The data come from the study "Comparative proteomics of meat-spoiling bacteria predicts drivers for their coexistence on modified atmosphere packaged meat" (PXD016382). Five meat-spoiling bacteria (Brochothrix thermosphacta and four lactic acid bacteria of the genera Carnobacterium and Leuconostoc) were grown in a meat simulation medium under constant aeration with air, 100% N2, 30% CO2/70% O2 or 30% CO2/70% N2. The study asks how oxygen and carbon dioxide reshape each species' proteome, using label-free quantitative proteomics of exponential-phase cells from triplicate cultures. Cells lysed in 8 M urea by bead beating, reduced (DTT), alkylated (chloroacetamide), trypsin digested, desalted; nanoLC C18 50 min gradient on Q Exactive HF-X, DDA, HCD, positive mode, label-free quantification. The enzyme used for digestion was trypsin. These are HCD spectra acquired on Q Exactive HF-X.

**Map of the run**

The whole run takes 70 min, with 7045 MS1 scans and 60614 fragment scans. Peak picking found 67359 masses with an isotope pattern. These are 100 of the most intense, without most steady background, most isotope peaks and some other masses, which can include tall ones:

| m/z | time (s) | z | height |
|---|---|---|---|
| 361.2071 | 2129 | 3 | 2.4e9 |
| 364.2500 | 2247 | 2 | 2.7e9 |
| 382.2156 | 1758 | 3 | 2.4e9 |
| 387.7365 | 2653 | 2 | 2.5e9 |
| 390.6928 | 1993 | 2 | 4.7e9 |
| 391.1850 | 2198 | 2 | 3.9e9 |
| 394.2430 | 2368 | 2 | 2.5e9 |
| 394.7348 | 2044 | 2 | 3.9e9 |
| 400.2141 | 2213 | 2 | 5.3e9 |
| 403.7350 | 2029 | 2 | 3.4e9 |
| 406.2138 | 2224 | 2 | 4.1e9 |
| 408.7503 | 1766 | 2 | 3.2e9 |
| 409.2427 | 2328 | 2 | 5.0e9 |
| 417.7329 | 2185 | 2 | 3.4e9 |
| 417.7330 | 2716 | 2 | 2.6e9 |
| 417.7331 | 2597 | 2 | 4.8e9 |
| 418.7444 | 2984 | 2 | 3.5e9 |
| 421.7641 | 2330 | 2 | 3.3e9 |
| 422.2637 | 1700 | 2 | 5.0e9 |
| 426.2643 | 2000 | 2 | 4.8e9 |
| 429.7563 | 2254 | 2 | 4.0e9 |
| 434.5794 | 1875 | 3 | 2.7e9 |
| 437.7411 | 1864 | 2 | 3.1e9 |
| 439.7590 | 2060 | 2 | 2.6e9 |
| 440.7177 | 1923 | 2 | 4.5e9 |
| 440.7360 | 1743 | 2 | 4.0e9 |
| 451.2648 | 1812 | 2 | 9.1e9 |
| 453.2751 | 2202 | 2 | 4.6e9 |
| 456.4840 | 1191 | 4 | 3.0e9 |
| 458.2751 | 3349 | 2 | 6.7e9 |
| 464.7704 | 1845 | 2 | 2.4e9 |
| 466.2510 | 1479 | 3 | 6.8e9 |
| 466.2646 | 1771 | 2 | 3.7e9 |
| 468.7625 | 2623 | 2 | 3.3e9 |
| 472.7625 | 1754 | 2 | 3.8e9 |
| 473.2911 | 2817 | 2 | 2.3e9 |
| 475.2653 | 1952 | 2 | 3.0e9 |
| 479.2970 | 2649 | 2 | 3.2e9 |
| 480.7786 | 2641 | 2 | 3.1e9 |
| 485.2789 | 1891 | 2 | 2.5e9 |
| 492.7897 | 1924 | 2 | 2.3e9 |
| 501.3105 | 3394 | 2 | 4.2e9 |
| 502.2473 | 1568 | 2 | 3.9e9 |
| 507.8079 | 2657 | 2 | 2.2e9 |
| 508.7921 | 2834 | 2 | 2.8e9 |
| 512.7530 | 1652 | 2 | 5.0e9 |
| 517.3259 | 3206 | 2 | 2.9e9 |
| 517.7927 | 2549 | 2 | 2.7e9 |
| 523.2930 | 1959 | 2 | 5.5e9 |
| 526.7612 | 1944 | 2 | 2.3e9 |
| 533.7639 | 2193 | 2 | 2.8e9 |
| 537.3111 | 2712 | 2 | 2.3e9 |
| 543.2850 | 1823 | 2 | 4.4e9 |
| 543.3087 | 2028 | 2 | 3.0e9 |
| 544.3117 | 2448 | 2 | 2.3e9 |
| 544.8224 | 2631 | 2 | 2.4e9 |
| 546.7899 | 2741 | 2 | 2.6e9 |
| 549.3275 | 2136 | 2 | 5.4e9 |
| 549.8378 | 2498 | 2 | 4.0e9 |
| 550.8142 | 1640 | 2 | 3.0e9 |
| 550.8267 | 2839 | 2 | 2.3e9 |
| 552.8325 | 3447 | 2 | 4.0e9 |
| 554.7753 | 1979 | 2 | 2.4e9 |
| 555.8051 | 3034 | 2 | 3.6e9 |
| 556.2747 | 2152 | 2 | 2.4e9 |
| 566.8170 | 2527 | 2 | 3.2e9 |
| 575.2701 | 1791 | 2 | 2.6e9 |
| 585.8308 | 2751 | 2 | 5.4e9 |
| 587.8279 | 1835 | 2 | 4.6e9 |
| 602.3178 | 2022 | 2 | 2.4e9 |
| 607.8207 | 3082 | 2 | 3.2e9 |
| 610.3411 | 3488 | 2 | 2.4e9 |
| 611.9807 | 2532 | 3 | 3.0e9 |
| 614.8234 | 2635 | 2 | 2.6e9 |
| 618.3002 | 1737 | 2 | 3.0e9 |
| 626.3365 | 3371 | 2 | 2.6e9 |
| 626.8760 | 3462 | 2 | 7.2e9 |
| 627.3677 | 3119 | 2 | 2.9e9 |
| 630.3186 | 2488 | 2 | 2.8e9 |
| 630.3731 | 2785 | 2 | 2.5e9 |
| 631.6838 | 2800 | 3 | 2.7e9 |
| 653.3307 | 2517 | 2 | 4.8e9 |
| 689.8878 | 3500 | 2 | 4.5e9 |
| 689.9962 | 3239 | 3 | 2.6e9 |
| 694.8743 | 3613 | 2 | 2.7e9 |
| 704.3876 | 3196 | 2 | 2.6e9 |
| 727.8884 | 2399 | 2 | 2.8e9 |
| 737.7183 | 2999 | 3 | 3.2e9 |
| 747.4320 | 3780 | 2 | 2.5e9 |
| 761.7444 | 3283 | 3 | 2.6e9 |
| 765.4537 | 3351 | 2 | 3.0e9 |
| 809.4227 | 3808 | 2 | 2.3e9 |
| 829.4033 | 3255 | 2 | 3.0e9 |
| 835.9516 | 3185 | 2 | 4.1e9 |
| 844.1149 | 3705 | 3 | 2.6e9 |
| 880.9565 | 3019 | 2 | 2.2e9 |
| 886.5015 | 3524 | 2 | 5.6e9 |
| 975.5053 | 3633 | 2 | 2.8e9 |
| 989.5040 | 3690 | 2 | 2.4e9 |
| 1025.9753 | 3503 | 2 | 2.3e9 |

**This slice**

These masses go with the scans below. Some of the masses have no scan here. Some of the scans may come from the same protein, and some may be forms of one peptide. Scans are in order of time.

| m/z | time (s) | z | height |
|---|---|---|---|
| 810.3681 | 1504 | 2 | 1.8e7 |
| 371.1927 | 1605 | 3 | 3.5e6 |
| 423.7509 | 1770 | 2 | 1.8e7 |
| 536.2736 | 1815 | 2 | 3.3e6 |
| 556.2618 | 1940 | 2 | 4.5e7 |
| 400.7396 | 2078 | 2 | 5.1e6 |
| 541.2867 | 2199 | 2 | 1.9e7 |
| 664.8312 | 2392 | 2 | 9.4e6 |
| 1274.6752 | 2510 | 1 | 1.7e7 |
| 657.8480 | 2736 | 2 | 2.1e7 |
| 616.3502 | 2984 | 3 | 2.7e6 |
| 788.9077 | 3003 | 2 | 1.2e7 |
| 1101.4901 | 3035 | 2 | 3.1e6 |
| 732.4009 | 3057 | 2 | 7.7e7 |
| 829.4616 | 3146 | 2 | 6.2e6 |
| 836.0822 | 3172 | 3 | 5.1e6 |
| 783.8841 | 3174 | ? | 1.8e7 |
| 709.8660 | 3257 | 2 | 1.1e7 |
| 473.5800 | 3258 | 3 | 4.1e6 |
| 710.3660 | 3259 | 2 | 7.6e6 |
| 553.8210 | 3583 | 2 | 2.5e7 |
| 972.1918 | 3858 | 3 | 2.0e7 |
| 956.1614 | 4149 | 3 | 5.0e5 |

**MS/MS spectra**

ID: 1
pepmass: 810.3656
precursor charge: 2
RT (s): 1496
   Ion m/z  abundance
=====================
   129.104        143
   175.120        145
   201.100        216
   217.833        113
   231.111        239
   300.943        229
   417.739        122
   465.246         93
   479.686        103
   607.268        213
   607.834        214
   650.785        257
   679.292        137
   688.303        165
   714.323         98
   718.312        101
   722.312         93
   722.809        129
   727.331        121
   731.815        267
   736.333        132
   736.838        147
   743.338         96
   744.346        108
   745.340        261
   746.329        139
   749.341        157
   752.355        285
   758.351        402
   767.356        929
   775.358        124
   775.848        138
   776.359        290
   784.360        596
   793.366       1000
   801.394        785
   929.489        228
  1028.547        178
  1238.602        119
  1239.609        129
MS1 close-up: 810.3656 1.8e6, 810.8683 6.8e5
Best match: not identified

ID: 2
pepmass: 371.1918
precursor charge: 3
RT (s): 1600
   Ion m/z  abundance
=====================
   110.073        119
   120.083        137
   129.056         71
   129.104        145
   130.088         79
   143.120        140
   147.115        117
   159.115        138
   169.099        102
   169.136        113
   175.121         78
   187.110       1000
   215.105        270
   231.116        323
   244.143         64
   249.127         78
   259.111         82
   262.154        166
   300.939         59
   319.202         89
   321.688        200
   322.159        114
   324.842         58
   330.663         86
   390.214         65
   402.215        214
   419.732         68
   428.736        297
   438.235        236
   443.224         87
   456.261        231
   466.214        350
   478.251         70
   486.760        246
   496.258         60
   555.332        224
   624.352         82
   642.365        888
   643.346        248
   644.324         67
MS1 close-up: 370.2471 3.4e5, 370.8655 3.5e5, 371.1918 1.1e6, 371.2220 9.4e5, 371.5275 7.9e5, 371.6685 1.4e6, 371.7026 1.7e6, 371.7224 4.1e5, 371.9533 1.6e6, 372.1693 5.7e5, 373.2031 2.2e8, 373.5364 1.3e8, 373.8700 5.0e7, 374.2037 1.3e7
Best match: no confident match

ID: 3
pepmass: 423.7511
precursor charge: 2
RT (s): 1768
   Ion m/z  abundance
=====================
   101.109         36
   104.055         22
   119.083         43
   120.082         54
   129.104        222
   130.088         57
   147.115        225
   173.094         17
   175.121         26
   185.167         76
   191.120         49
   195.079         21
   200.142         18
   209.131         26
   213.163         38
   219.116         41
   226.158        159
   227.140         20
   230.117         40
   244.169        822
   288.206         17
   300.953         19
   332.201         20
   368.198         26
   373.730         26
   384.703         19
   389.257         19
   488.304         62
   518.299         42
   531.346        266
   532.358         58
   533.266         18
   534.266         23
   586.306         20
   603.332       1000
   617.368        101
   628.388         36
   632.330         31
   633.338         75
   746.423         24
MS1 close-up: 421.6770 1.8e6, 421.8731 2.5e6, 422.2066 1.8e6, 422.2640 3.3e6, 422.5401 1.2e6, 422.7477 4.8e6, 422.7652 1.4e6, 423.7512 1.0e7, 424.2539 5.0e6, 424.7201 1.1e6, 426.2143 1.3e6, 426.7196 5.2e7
Best match: AFLRDPK
Conf.: 0.99
Protein: Multidrug resistance ABC transporter ATP-binding and permease protein (KIJ12_05380, A0A9Q3XT54)
Peak labels:
ion	m/z
K immonium	101.109
F immonium	120.082
y1-H2O	129.104
y1-NH3	130.088
y1	147.115
a2	191.120
b2	219.116
y2-H2O	226.158
y2-NH3	227.140
y2	244.169
b3	332.201
b4	488.304
b5-NH3	586.306
b5	603.332
y5	628.388

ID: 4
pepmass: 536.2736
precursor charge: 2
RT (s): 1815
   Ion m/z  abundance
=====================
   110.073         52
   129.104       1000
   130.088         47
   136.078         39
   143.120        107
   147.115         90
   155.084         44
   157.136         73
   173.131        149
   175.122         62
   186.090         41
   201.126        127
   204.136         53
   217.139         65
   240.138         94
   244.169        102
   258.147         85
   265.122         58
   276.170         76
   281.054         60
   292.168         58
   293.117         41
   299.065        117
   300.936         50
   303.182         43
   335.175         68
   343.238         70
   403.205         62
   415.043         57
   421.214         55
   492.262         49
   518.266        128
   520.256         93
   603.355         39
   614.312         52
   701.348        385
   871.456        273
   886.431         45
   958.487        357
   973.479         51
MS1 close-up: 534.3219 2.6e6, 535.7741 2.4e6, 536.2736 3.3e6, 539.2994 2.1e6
Best match: KFYDHFSK
Conf.: 0.40
Protein: Mga helix-turn-helix domain-containing protein (CKN69_00655, A0A7Z8G5R8, Carnobacterium divergens), if the peptide is right
Peak labels:
ion	m/z
H immonium	110.073
y1-H2O	129.104
y1-NH3	130.088
Y immonium	136.078
y1	147.115
b2	276.170
y4	518.266

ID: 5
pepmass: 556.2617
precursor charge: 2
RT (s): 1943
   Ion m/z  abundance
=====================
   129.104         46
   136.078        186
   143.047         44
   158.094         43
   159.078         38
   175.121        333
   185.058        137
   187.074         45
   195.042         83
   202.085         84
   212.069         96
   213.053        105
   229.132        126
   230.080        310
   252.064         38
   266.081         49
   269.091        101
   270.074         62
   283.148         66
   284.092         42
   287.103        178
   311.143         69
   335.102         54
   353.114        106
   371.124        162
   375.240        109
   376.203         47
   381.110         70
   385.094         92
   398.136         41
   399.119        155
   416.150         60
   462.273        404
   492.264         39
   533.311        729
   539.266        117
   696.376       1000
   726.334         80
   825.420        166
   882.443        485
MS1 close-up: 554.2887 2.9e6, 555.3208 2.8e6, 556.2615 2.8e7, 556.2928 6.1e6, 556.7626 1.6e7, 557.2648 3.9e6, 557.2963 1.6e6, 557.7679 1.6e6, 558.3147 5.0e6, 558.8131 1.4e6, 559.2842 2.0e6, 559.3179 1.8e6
Best match: DNGEYASSLR
Conf.: 0.99
Protein: DUF1828 domain-containing protein (C122C_1454, A0A9Q3SX71)
Peak labels:
ion	m/z
Y immonium	136.078
y1-NH3	158.094
internal AS	159.078
y1	175.121
internal GE	187.074
a2	202.085
b2-H2O	212.069
b2-NH3	213.053
b2	230.080
b3-H2O	269.091
b3-NH3	270.074
b3	287.103
y3	375.240
b4-H2O	398.136
b4-NH3	399.119
b4	416.150
y4	462.273
y5	533.311
y6	696.376
y7	825.420
y8	882.443

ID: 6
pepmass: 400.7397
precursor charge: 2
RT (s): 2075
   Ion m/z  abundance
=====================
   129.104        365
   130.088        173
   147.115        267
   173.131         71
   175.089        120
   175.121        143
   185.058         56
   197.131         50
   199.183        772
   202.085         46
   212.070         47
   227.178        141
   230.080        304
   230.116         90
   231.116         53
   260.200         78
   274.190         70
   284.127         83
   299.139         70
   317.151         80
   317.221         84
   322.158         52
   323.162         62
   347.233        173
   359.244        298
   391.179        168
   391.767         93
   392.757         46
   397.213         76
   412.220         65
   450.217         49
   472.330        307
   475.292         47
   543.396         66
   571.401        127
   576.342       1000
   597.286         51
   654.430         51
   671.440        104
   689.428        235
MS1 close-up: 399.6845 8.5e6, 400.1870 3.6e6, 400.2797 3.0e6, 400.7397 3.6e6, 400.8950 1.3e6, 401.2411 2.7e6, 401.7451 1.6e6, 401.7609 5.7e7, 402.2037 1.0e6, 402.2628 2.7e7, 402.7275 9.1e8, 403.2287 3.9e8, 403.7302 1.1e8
Best match: DNVIIAR
Conf.: 0.95
Protein: tRNA-specific adenosine deaminase (tadA, A0A9Q3SX06)
Peak labels:
ion	m/z
y1	175.121
a2	202.085
b2-H2O	212.070
b2	230.080
y3	359.244
y4	472.330
y5	571.401

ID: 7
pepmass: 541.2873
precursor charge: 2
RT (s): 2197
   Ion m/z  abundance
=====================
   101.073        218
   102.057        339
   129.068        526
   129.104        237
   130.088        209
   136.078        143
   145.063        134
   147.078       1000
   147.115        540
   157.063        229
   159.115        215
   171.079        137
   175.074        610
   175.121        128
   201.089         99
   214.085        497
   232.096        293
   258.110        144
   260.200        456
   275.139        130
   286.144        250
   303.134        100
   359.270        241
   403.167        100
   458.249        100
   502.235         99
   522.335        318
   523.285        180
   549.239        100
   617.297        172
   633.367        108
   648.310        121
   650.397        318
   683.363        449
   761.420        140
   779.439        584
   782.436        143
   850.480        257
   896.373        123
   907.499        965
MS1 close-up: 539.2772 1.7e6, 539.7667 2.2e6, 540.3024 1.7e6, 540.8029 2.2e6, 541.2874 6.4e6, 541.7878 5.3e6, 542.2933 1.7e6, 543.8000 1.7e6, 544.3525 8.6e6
Best match: SSGAEQYVLK
Conf.: 0.99
Protein: Multidrug resistance ABC transporter ATP-binding and permease protein (KIJ12_05380, A0A9Q3XT54)
Peak labels:
ion	m/z
Q immonium	101.073
E immonium	102.057
internal GA	129.068
y1-H2O	129.104
y1-NH3	130.088
Y immonium	136.078
internal SG	145.063
a2	147.078
y1	147.115
b2-H2O	157.063
b2	175.074
internal AE	201.089
b3-H2O	214.085
b3	232.096
internal EQ	258.110
y2	260.200
a4	275.139
b4	303.134
y3	359.270
y4	522.335
y5-NH3	633.367
y5	650.397
y6	779.439
y7	850.480
y8	907.499

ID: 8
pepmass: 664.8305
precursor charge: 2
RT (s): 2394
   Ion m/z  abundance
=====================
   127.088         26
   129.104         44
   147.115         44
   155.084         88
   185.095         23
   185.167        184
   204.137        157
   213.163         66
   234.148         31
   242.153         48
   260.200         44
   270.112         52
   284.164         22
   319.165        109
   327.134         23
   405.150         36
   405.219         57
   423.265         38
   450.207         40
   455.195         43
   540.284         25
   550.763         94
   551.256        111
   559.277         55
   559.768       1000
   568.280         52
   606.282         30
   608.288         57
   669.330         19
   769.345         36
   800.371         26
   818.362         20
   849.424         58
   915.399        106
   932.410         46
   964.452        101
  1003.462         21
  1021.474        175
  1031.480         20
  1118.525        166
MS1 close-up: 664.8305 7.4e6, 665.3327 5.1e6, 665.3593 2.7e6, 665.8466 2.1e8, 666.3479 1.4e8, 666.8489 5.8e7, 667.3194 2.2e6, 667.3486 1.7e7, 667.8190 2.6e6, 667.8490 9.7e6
Best match: IPSVYYGAEDSK
Conf.: 0.90
Protein: tRNA-specific adenosine deaminase (tadA, A0A9Q3SX06)
Peak labels:
ion	m/z
y1-H2O	129.104
y1	147.115
y2	234.148
y6	606.282
y11^2	608.288
y7	769.345
y8	932.410
y9	1031.480

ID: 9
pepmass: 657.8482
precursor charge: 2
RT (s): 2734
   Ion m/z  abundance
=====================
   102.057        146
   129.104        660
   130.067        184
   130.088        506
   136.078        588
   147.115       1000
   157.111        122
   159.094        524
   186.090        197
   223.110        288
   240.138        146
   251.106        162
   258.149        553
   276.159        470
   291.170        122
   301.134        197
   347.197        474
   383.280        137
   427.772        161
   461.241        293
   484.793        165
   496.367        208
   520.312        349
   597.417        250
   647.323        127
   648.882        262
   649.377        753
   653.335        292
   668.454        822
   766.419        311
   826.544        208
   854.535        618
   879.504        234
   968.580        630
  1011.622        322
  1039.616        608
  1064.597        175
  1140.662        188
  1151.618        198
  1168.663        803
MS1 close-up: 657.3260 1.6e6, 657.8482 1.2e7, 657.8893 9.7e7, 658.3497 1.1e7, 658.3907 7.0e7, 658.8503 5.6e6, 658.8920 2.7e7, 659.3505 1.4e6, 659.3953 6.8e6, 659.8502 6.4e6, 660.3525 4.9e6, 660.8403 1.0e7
Best match: YSGQLINTFSGK
Conf.: 0.99
Protein: Multidrug resistance ABC transporter ATP-binding and permease protein (KIJ12_05380, A0A9Q3XT54)
Peak labels:
ion	m/z
y1-H2O	129.104
y1-NH3	130.088
Y immonium	136.078
y1	147.115
a2	223.110
b2	251.106
y3	291.170
y6	653.335
y7	766.419
y8	879.504
y11	1151.618
Probably mixed in: RLILTAWNAEK (2+), giving y2 276.159, y3 347.197, b3 383.280, y4 461.241, b4 496.367, b5 597.417, y5 647.323, b6 668.454, b7 854.535, b8 968.580, b9 1039.616, b10 1168.663

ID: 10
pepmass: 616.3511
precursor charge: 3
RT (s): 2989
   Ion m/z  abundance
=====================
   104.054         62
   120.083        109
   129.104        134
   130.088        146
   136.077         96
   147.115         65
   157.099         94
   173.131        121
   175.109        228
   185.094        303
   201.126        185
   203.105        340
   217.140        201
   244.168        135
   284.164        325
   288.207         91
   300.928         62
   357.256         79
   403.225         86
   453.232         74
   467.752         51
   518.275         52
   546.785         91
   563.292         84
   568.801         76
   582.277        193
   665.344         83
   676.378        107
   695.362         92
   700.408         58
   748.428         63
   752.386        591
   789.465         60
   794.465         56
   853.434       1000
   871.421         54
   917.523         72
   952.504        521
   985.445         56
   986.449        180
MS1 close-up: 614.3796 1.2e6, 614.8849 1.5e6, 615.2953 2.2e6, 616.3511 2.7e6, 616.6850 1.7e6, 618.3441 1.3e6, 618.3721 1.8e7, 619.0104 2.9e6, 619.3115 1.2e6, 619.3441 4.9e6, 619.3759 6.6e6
Best match: no confident match

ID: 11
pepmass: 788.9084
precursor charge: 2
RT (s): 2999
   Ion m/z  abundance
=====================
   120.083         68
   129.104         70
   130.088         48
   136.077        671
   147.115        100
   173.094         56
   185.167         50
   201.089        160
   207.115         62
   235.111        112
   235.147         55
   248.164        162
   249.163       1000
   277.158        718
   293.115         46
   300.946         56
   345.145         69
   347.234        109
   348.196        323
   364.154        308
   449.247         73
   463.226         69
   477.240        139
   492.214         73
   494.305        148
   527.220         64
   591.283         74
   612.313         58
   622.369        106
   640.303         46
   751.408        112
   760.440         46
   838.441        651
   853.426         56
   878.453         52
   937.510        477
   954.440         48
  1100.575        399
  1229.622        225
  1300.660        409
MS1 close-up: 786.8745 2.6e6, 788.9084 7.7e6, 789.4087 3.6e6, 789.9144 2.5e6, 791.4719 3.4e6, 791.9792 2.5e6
Best match: LYAEYVSEQFVTK
Conf.: 0.99
Protein: Multidrug resistance ABC transporter ATP-binding and permease protein (KIJ12_05380, A0A9Q3XT54)
Peak labels:
ion	m/z
F immonium	120.083
y1-H2O	129.104
y1-NH3	130.088
Y immonium	136.077
y1	147.115
internal AE-CO	173.094
internal AE	201.089
internal YA-CO	207.115
internal YA	235.111
y2	248.164
a2	249.163
b2	277.158
internal EY	293.115
internal SEQ	345.145
y3	347.234
b3	348.196
internal YAE	364.154
a4	449.247
internal AEYV	463.226
b4	477.240
internal SEQF	492.214
y4	494.305
internal YAEY	527.220
a5	612.313
y5	622.369
b5	640.303
y6	751.408
y7	838.441
y8	937.510
y9	1100.575
y10	1229.622
y11	1300.660

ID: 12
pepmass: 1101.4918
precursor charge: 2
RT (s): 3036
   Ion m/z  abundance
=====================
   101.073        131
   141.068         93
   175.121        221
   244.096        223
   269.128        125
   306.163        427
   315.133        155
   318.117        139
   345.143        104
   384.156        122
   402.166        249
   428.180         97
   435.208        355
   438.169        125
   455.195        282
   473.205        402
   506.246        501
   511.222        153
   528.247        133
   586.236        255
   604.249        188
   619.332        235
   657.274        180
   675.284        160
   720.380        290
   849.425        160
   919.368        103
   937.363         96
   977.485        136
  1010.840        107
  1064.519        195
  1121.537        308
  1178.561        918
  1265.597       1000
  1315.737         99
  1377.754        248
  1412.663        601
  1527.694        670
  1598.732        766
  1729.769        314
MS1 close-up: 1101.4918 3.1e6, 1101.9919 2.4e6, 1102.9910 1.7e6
Best match: GTQDAMADFSGGSQETLAEMR
Conf.: 0.99
Protein: Multidrug resistance ABC transporter ATP-binding and permease protein (KIJ12_05380, A0A9Q3XT54)
Peak labels:
ion	m/z
Q immonium	101.073
b2-H2O	141.068
y1	175.121
internal QD	244.096
b3-H2O	269.128
y2	306.163
internal QDA	315.133
internal DAM	318.117
internal TQD	345.143
b4-H2O	384.156
b4	402.166
y3	435.208
b5-H2O	455.195
b5	473.205
y4	506.246
b6-H2O	586.236
b6	604.249
y5	619.332
b7-H2O	657.274
b7	675.284
y6	720.380
y7	849.425
b9-H2O	919.368
y8	977.485
y9	1064.519
y10	1121.537
y11	1178.561
y12	1265.597
y13	1412.663
y14	1527.694
y15	1598.732
y16	1729.769

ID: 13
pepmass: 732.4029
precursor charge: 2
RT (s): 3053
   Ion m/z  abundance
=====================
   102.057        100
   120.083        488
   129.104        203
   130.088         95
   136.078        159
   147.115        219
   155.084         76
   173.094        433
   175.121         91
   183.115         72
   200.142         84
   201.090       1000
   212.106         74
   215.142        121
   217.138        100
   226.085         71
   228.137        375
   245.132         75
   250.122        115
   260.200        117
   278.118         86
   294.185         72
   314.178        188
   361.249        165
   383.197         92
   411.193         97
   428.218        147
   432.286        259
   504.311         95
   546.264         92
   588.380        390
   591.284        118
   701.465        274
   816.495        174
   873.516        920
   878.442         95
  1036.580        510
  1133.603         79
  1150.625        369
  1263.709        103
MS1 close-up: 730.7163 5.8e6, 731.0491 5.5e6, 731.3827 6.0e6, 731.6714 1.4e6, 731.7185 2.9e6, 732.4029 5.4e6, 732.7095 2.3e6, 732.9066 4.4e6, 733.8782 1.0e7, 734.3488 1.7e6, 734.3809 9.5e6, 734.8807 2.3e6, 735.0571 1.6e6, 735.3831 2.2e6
Best match: AELNYGDIGVATLK
Conf.: 0.99
Protein: DUF1828 domain-containing protein (C122C_1454, A0A9Q3SX71)
Peak labels:
ion	m/z
E immonium	102.057
y1-H2O	129.104
y1-NH3	130.088
Y immonium	136.078
y1	147.115
a2	173.094
internal LN-CO	200.142
b2	201.090
internal TL	215.142
internal LN	228.137
internal NY-CO	250.122
y2	260.200
internal NY	278.118
b3	314.178
y3	361.249
b4-NH3	411.193
b4	428.218
y4	432.286
y6	588.380
b5	591.284
y7	701.465
y8	816.495
y9	873.516
y10	1036.580
y11-NH3	1133.603
y11	1150.625
y12	1263.709

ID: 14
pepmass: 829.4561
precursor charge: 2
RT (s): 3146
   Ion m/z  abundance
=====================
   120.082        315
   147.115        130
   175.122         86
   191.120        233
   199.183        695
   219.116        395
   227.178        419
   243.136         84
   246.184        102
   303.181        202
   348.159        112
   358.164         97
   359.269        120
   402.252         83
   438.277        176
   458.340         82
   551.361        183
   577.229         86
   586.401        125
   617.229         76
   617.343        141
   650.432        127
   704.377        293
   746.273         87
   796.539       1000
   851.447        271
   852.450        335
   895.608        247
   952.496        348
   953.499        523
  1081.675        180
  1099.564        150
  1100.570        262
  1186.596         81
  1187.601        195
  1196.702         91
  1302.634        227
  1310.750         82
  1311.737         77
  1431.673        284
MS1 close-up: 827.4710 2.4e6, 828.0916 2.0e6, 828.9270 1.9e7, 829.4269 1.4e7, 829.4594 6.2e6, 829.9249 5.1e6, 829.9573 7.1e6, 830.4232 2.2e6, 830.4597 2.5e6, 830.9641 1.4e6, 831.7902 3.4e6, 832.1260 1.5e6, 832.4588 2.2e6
Best match: FAENDGEVPIGAVIVK
Conf.: 0.99
Protein: tRNA-specific adenosine deaminase (tadA, A0A9Q3SX06)
Peak labels:
ion	m/z
F immonium	120.082
y1	147.115
a2	191.120
b2	219.116
y2	246.184
b3	348.159
y3	359.269
internal PIGAV	438.277
y4	458.340
internal PIGAVI	551.361
b5	577.229
y6	586.401
b6-NH3	617.229
b7-NH3	746.273
y8	796.539
y9	895.608
y11	1081.675
y12	1196.702
y13	1310.750
Probably mixed in: LLEDSFTFSSQVGAR (2+), giving y1 175.122, b2 227.178, y3 303.181, y4 402.252, y6 617.343, y7 704.377, y8 851.447, y9 952.496, y10 1099.564, y11 1186.596

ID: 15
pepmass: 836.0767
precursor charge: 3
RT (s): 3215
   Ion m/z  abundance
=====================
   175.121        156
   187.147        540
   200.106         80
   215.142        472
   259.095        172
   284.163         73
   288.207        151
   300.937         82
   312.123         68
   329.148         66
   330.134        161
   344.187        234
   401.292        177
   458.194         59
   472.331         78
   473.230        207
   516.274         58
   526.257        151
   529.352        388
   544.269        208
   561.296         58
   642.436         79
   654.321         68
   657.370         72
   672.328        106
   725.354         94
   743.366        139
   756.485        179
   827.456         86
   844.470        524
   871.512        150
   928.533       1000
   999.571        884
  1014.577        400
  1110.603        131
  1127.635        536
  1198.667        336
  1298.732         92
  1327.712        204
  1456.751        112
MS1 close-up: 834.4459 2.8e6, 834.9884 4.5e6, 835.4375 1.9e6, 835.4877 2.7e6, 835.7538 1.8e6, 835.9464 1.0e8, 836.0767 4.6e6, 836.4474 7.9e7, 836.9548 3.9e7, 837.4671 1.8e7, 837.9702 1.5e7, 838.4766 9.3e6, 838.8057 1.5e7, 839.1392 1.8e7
Best match: no peptide assigned

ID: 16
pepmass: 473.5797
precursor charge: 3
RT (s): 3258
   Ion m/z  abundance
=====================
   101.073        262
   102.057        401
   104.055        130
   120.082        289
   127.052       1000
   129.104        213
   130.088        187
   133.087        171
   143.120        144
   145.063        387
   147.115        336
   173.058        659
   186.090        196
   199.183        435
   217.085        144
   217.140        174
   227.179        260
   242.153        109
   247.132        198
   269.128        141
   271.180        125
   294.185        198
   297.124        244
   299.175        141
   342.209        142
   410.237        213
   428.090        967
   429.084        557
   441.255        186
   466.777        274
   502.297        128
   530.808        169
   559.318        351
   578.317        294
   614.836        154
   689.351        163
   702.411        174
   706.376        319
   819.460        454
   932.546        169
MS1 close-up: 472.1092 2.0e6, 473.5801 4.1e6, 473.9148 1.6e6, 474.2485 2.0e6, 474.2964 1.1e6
Best match: GDEGGALLQHFFK
Conf.: 0.99
Protein: tRNA-specific adenosine deaminase (tadA, A0A9Q3SX06)
Peak labels:
ion	m/z
Q immonium	101.073
E immonium	102.057
F immonium	120.082
y1-H2O	129.104
y1-NH3	130.088
a2	145.063
y1	147.115
b2	173.058
internal GGA	186.090
internal LL-CO	199.183
internal LL	227.179
internal LQ	242.153
y2	294.185
internal GGAL	299.175
y6^2	410.237
y3	441.255
y7^2	466.777
y8^2	502.297
y9^2	530.808
y10^2	559.318
y4	578.317
y11-H2O^2	614.836
y5-NH3	689.351
y5	706.376
y6	819.460
y7	932.546

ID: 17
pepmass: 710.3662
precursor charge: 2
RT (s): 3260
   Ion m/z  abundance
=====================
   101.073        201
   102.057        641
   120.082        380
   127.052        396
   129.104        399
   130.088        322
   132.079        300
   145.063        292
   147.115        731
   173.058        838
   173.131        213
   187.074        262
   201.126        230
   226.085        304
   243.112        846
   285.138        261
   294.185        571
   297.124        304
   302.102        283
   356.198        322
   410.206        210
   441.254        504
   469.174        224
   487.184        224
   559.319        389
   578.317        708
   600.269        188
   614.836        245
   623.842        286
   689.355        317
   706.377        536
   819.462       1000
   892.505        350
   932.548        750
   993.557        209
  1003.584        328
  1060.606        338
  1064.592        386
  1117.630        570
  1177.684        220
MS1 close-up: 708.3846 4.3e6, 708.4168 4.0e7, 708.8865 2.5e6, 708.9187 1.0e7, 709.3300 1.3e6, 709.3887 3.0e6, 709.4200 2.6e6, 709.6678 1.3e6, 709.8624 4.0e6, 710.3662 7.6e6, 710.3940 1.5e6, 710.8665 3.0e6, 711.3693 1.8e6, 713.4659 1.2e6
Best match: GDEGGALLQHFFK via the M+1 peak
Conf.: 0.99
Protein: tRNA-specific adenosine deaminase (tadA, A0A9Q3SX06)
Peak labels:
ion	m/z
Q immonium	101.073
E immonium	102.057
F immonium	120.082
y1-H2O	129.104
y1-NH3	130.088
a2	145.063
y1	147.115
b2	173.058
internal EG	187.074
internal HF	285.138
y2	294.185
b3	302.102
y3	441.254
b6-H2O	469.174
b6	487.184
y10^2	559.319
y4	578.317
b7	600.269
y11-H2O^2	614.836
y11^2	623.842
y5-NH3	689.355
y5	706.377
y6	819.462
y7	932.548
y8	1003.584
y9	1060.606
y10	1117.630

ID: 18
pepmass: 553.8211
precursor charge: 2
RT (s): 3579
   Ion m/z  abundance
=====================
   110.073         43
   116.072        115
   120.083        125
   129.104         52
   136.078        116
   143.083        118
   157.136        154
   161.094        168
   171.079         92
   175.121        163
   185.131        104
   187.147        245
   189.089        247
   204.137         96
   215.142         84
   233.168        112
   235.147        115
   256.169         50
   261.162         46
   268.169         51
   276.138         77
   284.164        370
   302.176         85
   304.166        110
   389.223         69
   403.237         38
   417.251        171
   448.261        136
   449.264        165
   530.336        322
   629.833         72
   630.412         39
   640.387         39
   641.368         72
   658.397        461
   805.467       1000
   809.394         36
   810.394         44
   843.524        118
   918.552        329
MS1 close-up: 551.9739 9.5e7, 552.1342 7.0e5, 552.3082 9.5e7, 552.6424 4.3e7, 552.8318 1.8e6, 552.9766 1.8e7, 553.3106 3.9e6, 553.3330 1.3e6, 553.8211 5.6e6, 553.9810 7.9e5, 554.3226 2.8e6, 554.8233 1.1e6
Best match: STIFQLLER
Conf.: 0.99
Protein: Multidrug resistance ABC transporter ATP-binding and permease protein (KIJ12_05380, A0A9Q3XT54)
Peak labels:
ion	m/z
F immonium	120.083
a2	161.094
b2-H2O	171.079
y1	175.121
internal TI-CO	187.147
b2	189.089
internal TI	215.142
internal IF-CO	233.168
internal IF	261.162
internal FQ	276.138
b3-H2O	284.164
b3	302.176
y2	304.166
internal IFQ	389.223
y6^2	403.237
y3	417.251
y4	530.336
y5-H2O	640.387
y5-NH3	641.368
y5	658.397
y6	805.467
y7	918.552

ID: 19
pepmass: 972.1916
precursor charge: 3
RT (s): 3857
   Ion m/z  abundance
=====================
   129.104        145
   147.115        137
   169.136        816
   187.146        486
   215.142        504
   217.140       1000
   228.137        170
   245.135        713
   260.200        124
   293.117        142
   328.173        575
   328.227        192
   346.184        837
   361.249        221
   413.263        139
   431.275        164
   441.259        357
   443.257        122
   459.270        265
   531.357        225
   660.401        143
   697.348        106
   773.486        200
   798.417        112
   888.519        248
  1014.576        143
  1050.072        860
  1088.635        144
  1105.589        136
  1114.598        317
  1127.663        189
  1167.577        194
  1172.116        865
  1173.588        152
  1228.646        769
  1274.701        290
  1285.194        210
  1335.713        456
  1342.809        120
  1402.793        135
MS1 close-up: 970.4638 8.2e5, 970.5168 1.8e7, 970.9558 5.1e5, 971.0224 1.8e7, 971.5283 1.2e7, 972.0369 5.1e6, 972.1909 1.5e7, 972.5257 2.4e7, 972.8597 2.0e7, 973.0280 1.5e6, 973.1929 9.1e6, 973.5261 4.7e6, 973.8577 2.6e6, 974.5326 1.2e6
Best match: LMTLLDEPIEELDKGETVDIEGLTLK
Conf.: 0.99
Protein: Multidrug resistance ABC transporter ATP-binding and permease protein (KIJ12_05380, A0A9Q3XT54)
Peak labels:
ion	m/z
y1-H2O	129.104
y1	147.115
internal TL-CO	187.146
internal TL	215.142
a2	217.140
b2	245.135
y2	260.200
b3-H2O	328.173
internal TLL	328.227
b3	346.184
y3	361.249
a4	431.275
b4-H2O	441.259
internal TLLD	443.257
b4	459.270
y5	531.357
y6	660.401
internal PIEELD	697.348
y7	773.486
b7-H2O	798.417
y8	888.519
y19^2	1050.072
y10	1088.635
y20-H2O^2	1105.589
y20^2	1114.598
y21^2	1172.116
y22^2	1228.646
y12	1274.701
y23^2	1285.194
y24^2	1335.713
y13	1402.793

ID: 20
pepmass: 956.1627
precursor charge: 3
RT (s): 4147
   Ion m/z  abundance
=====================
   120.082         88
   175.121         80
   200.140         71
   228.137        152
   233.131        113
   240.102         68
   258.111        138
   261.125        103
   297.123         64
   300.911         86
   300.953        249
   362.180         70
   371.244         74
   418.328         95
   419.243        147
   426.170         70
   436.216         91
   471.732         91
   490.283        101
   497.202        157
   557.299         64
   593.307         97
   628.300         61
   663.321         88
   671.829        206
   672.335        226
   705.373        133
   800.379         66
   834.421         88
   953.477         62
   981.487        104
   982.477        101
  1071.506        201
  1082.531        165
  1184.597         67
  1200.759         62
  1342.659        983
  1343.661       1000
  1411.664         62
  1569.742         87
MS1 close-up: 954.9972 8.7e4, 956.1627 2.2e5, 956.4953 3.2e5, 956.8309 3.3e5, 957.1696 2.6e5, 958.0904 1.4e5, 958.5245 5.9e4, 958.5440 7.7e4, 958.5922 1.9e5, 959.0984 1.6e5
Best match: EQGEALTAAAEIINIPYTFESQAPFR
Conf.: 0.99
Protein: DUF1828 domain-containing protein (C122C_1454, A0A9Q3SX71)
Peak labels:
ion	m/z
F immonium	120.082
y1	175.121
internal IN-CO	200.140
internal IN	228.137
internal PY-CO	233.131
b2-H2O	240.102
b2	258.111
internal PY	261.125
b3-H2O	297.123
y3	419.243
b4-H2O	426.170
y4	490.283
b5-H2O	497.202
b6	628.300
y11-NH3^2	663.321
y11^2	671.829
y11^2 13C	672.335
y6	705.373
b8	800.379
y7	834.421
y8	981.487
b11	1071.506
y9	1082.531
b12	1184.597
y11	1342.659
y11 13C	1343.661

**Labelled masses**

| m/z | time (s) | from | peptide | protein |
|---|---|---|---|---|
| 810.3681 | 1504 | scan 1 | unknown | - |
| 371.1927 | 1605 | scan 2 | unknown | - |
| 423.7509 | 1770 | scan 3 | AFLRDPK | Multidrug resistance ABC transporter ATP-binding and permease protein (A0A9Q3XT54) |
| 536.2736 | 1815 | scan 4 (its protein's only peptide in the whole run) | KFYDHFSK (only a guess) | Mga helix-turn-helix domain-containing protein (A0A7Z8G5R8), if the peptide is right (rests on one peptide) |
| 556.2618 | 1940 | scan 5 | DNGEYASSLR | DUF1828 domain-containing protein (A0A9Q3SX71) |
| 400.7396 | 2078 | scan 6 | DNVIIAR | tadA |
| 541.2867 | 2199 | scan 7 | SSGAEQYVLK | Multidrug resistance ABC transporter ATP-binding and permease protein (A0A9Q3XT54) |
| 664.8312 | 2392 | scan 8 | IPSVYYGAEDSK | tadA |
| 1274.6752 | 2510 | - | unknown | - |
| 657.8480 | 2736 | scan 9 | YSGQLINTFSGK | Multidrug resistance ABC transporter ATP-binding and permease protein (A0A9Q3XT54) |
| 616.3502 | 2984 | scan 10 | unknown | - |
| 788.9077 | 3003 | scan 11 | LYAEYVSEQFVTK | Multidrug resistance ABC transporter ATP-binding and permease protein (A0A9Q3XT54) |
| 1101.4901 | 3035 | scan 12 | GTQDAMADFSGGSQETLAEMR | Multidrug resistance ABC transporter ATP-binding and permease protein (A0A9Q3XT54) |
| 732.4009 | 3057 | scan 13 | AELNYGDIGVATLK | DUF1828 domain-containing protein (A0A9Q3SX71) |
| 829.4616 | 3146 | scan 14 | FAENDGEVPIGAVIVK | tadA |
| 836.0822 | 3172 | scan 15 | unknown | - |
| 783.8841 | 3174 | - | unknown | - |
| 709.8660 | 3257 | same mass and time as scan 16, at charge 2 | GDEGGALLQHFFK | tadA |
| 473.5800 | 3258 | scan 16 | GDEGGALLQHFFK | tadA |
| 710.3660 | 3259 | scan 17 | GDEGGALLQHFFK via the M+1 peak | tadA |
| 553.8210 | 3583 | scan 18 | STIFQLLER | Multidrug resistance ABC transporter ATP-binding and permease protein (A0A9Q3XT54) |
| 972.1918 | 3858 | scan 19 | LMTLLDEPIEELDKGETVDIEGLTLK | Multidrug resistance ABC transporter ATP-binding and permease protein (A0A9Q3XT54) |
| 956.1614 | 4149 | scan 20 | EQGEALTAAAEIINIPYTFESQAPFR | DUF1828 domain-containing protein (A0A9Q3SX71) |

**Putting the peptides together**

- Scans 3, 7, 9, 11, 12, 18 and 19: 7 peptides of Multidrug resistance ABC transporter ATP-binding and permease protein (KIJ12_05380, A0A9Q3XT54). These scans cover residues 56-67, 206-226, 230-239, 329-354, 393-401, 504-510 and 581-593 of its 593 residues.
- Scans 5, 13 and 20: 3 peptides of DUF1828 domain-containing protein (C122C_1454, A0A9Q3SX71). These scans cover residues 10-35, 57-70 and 108-117 of its 126 residues.
- Scans 6, 8, 14, 16 and 17: 4 peptides of tRNA-specific adenosine deaminase (tadA, A0A9Q3SX06). These scans cover residues 25-47, 103-114 and 142-154 of its 165 residues.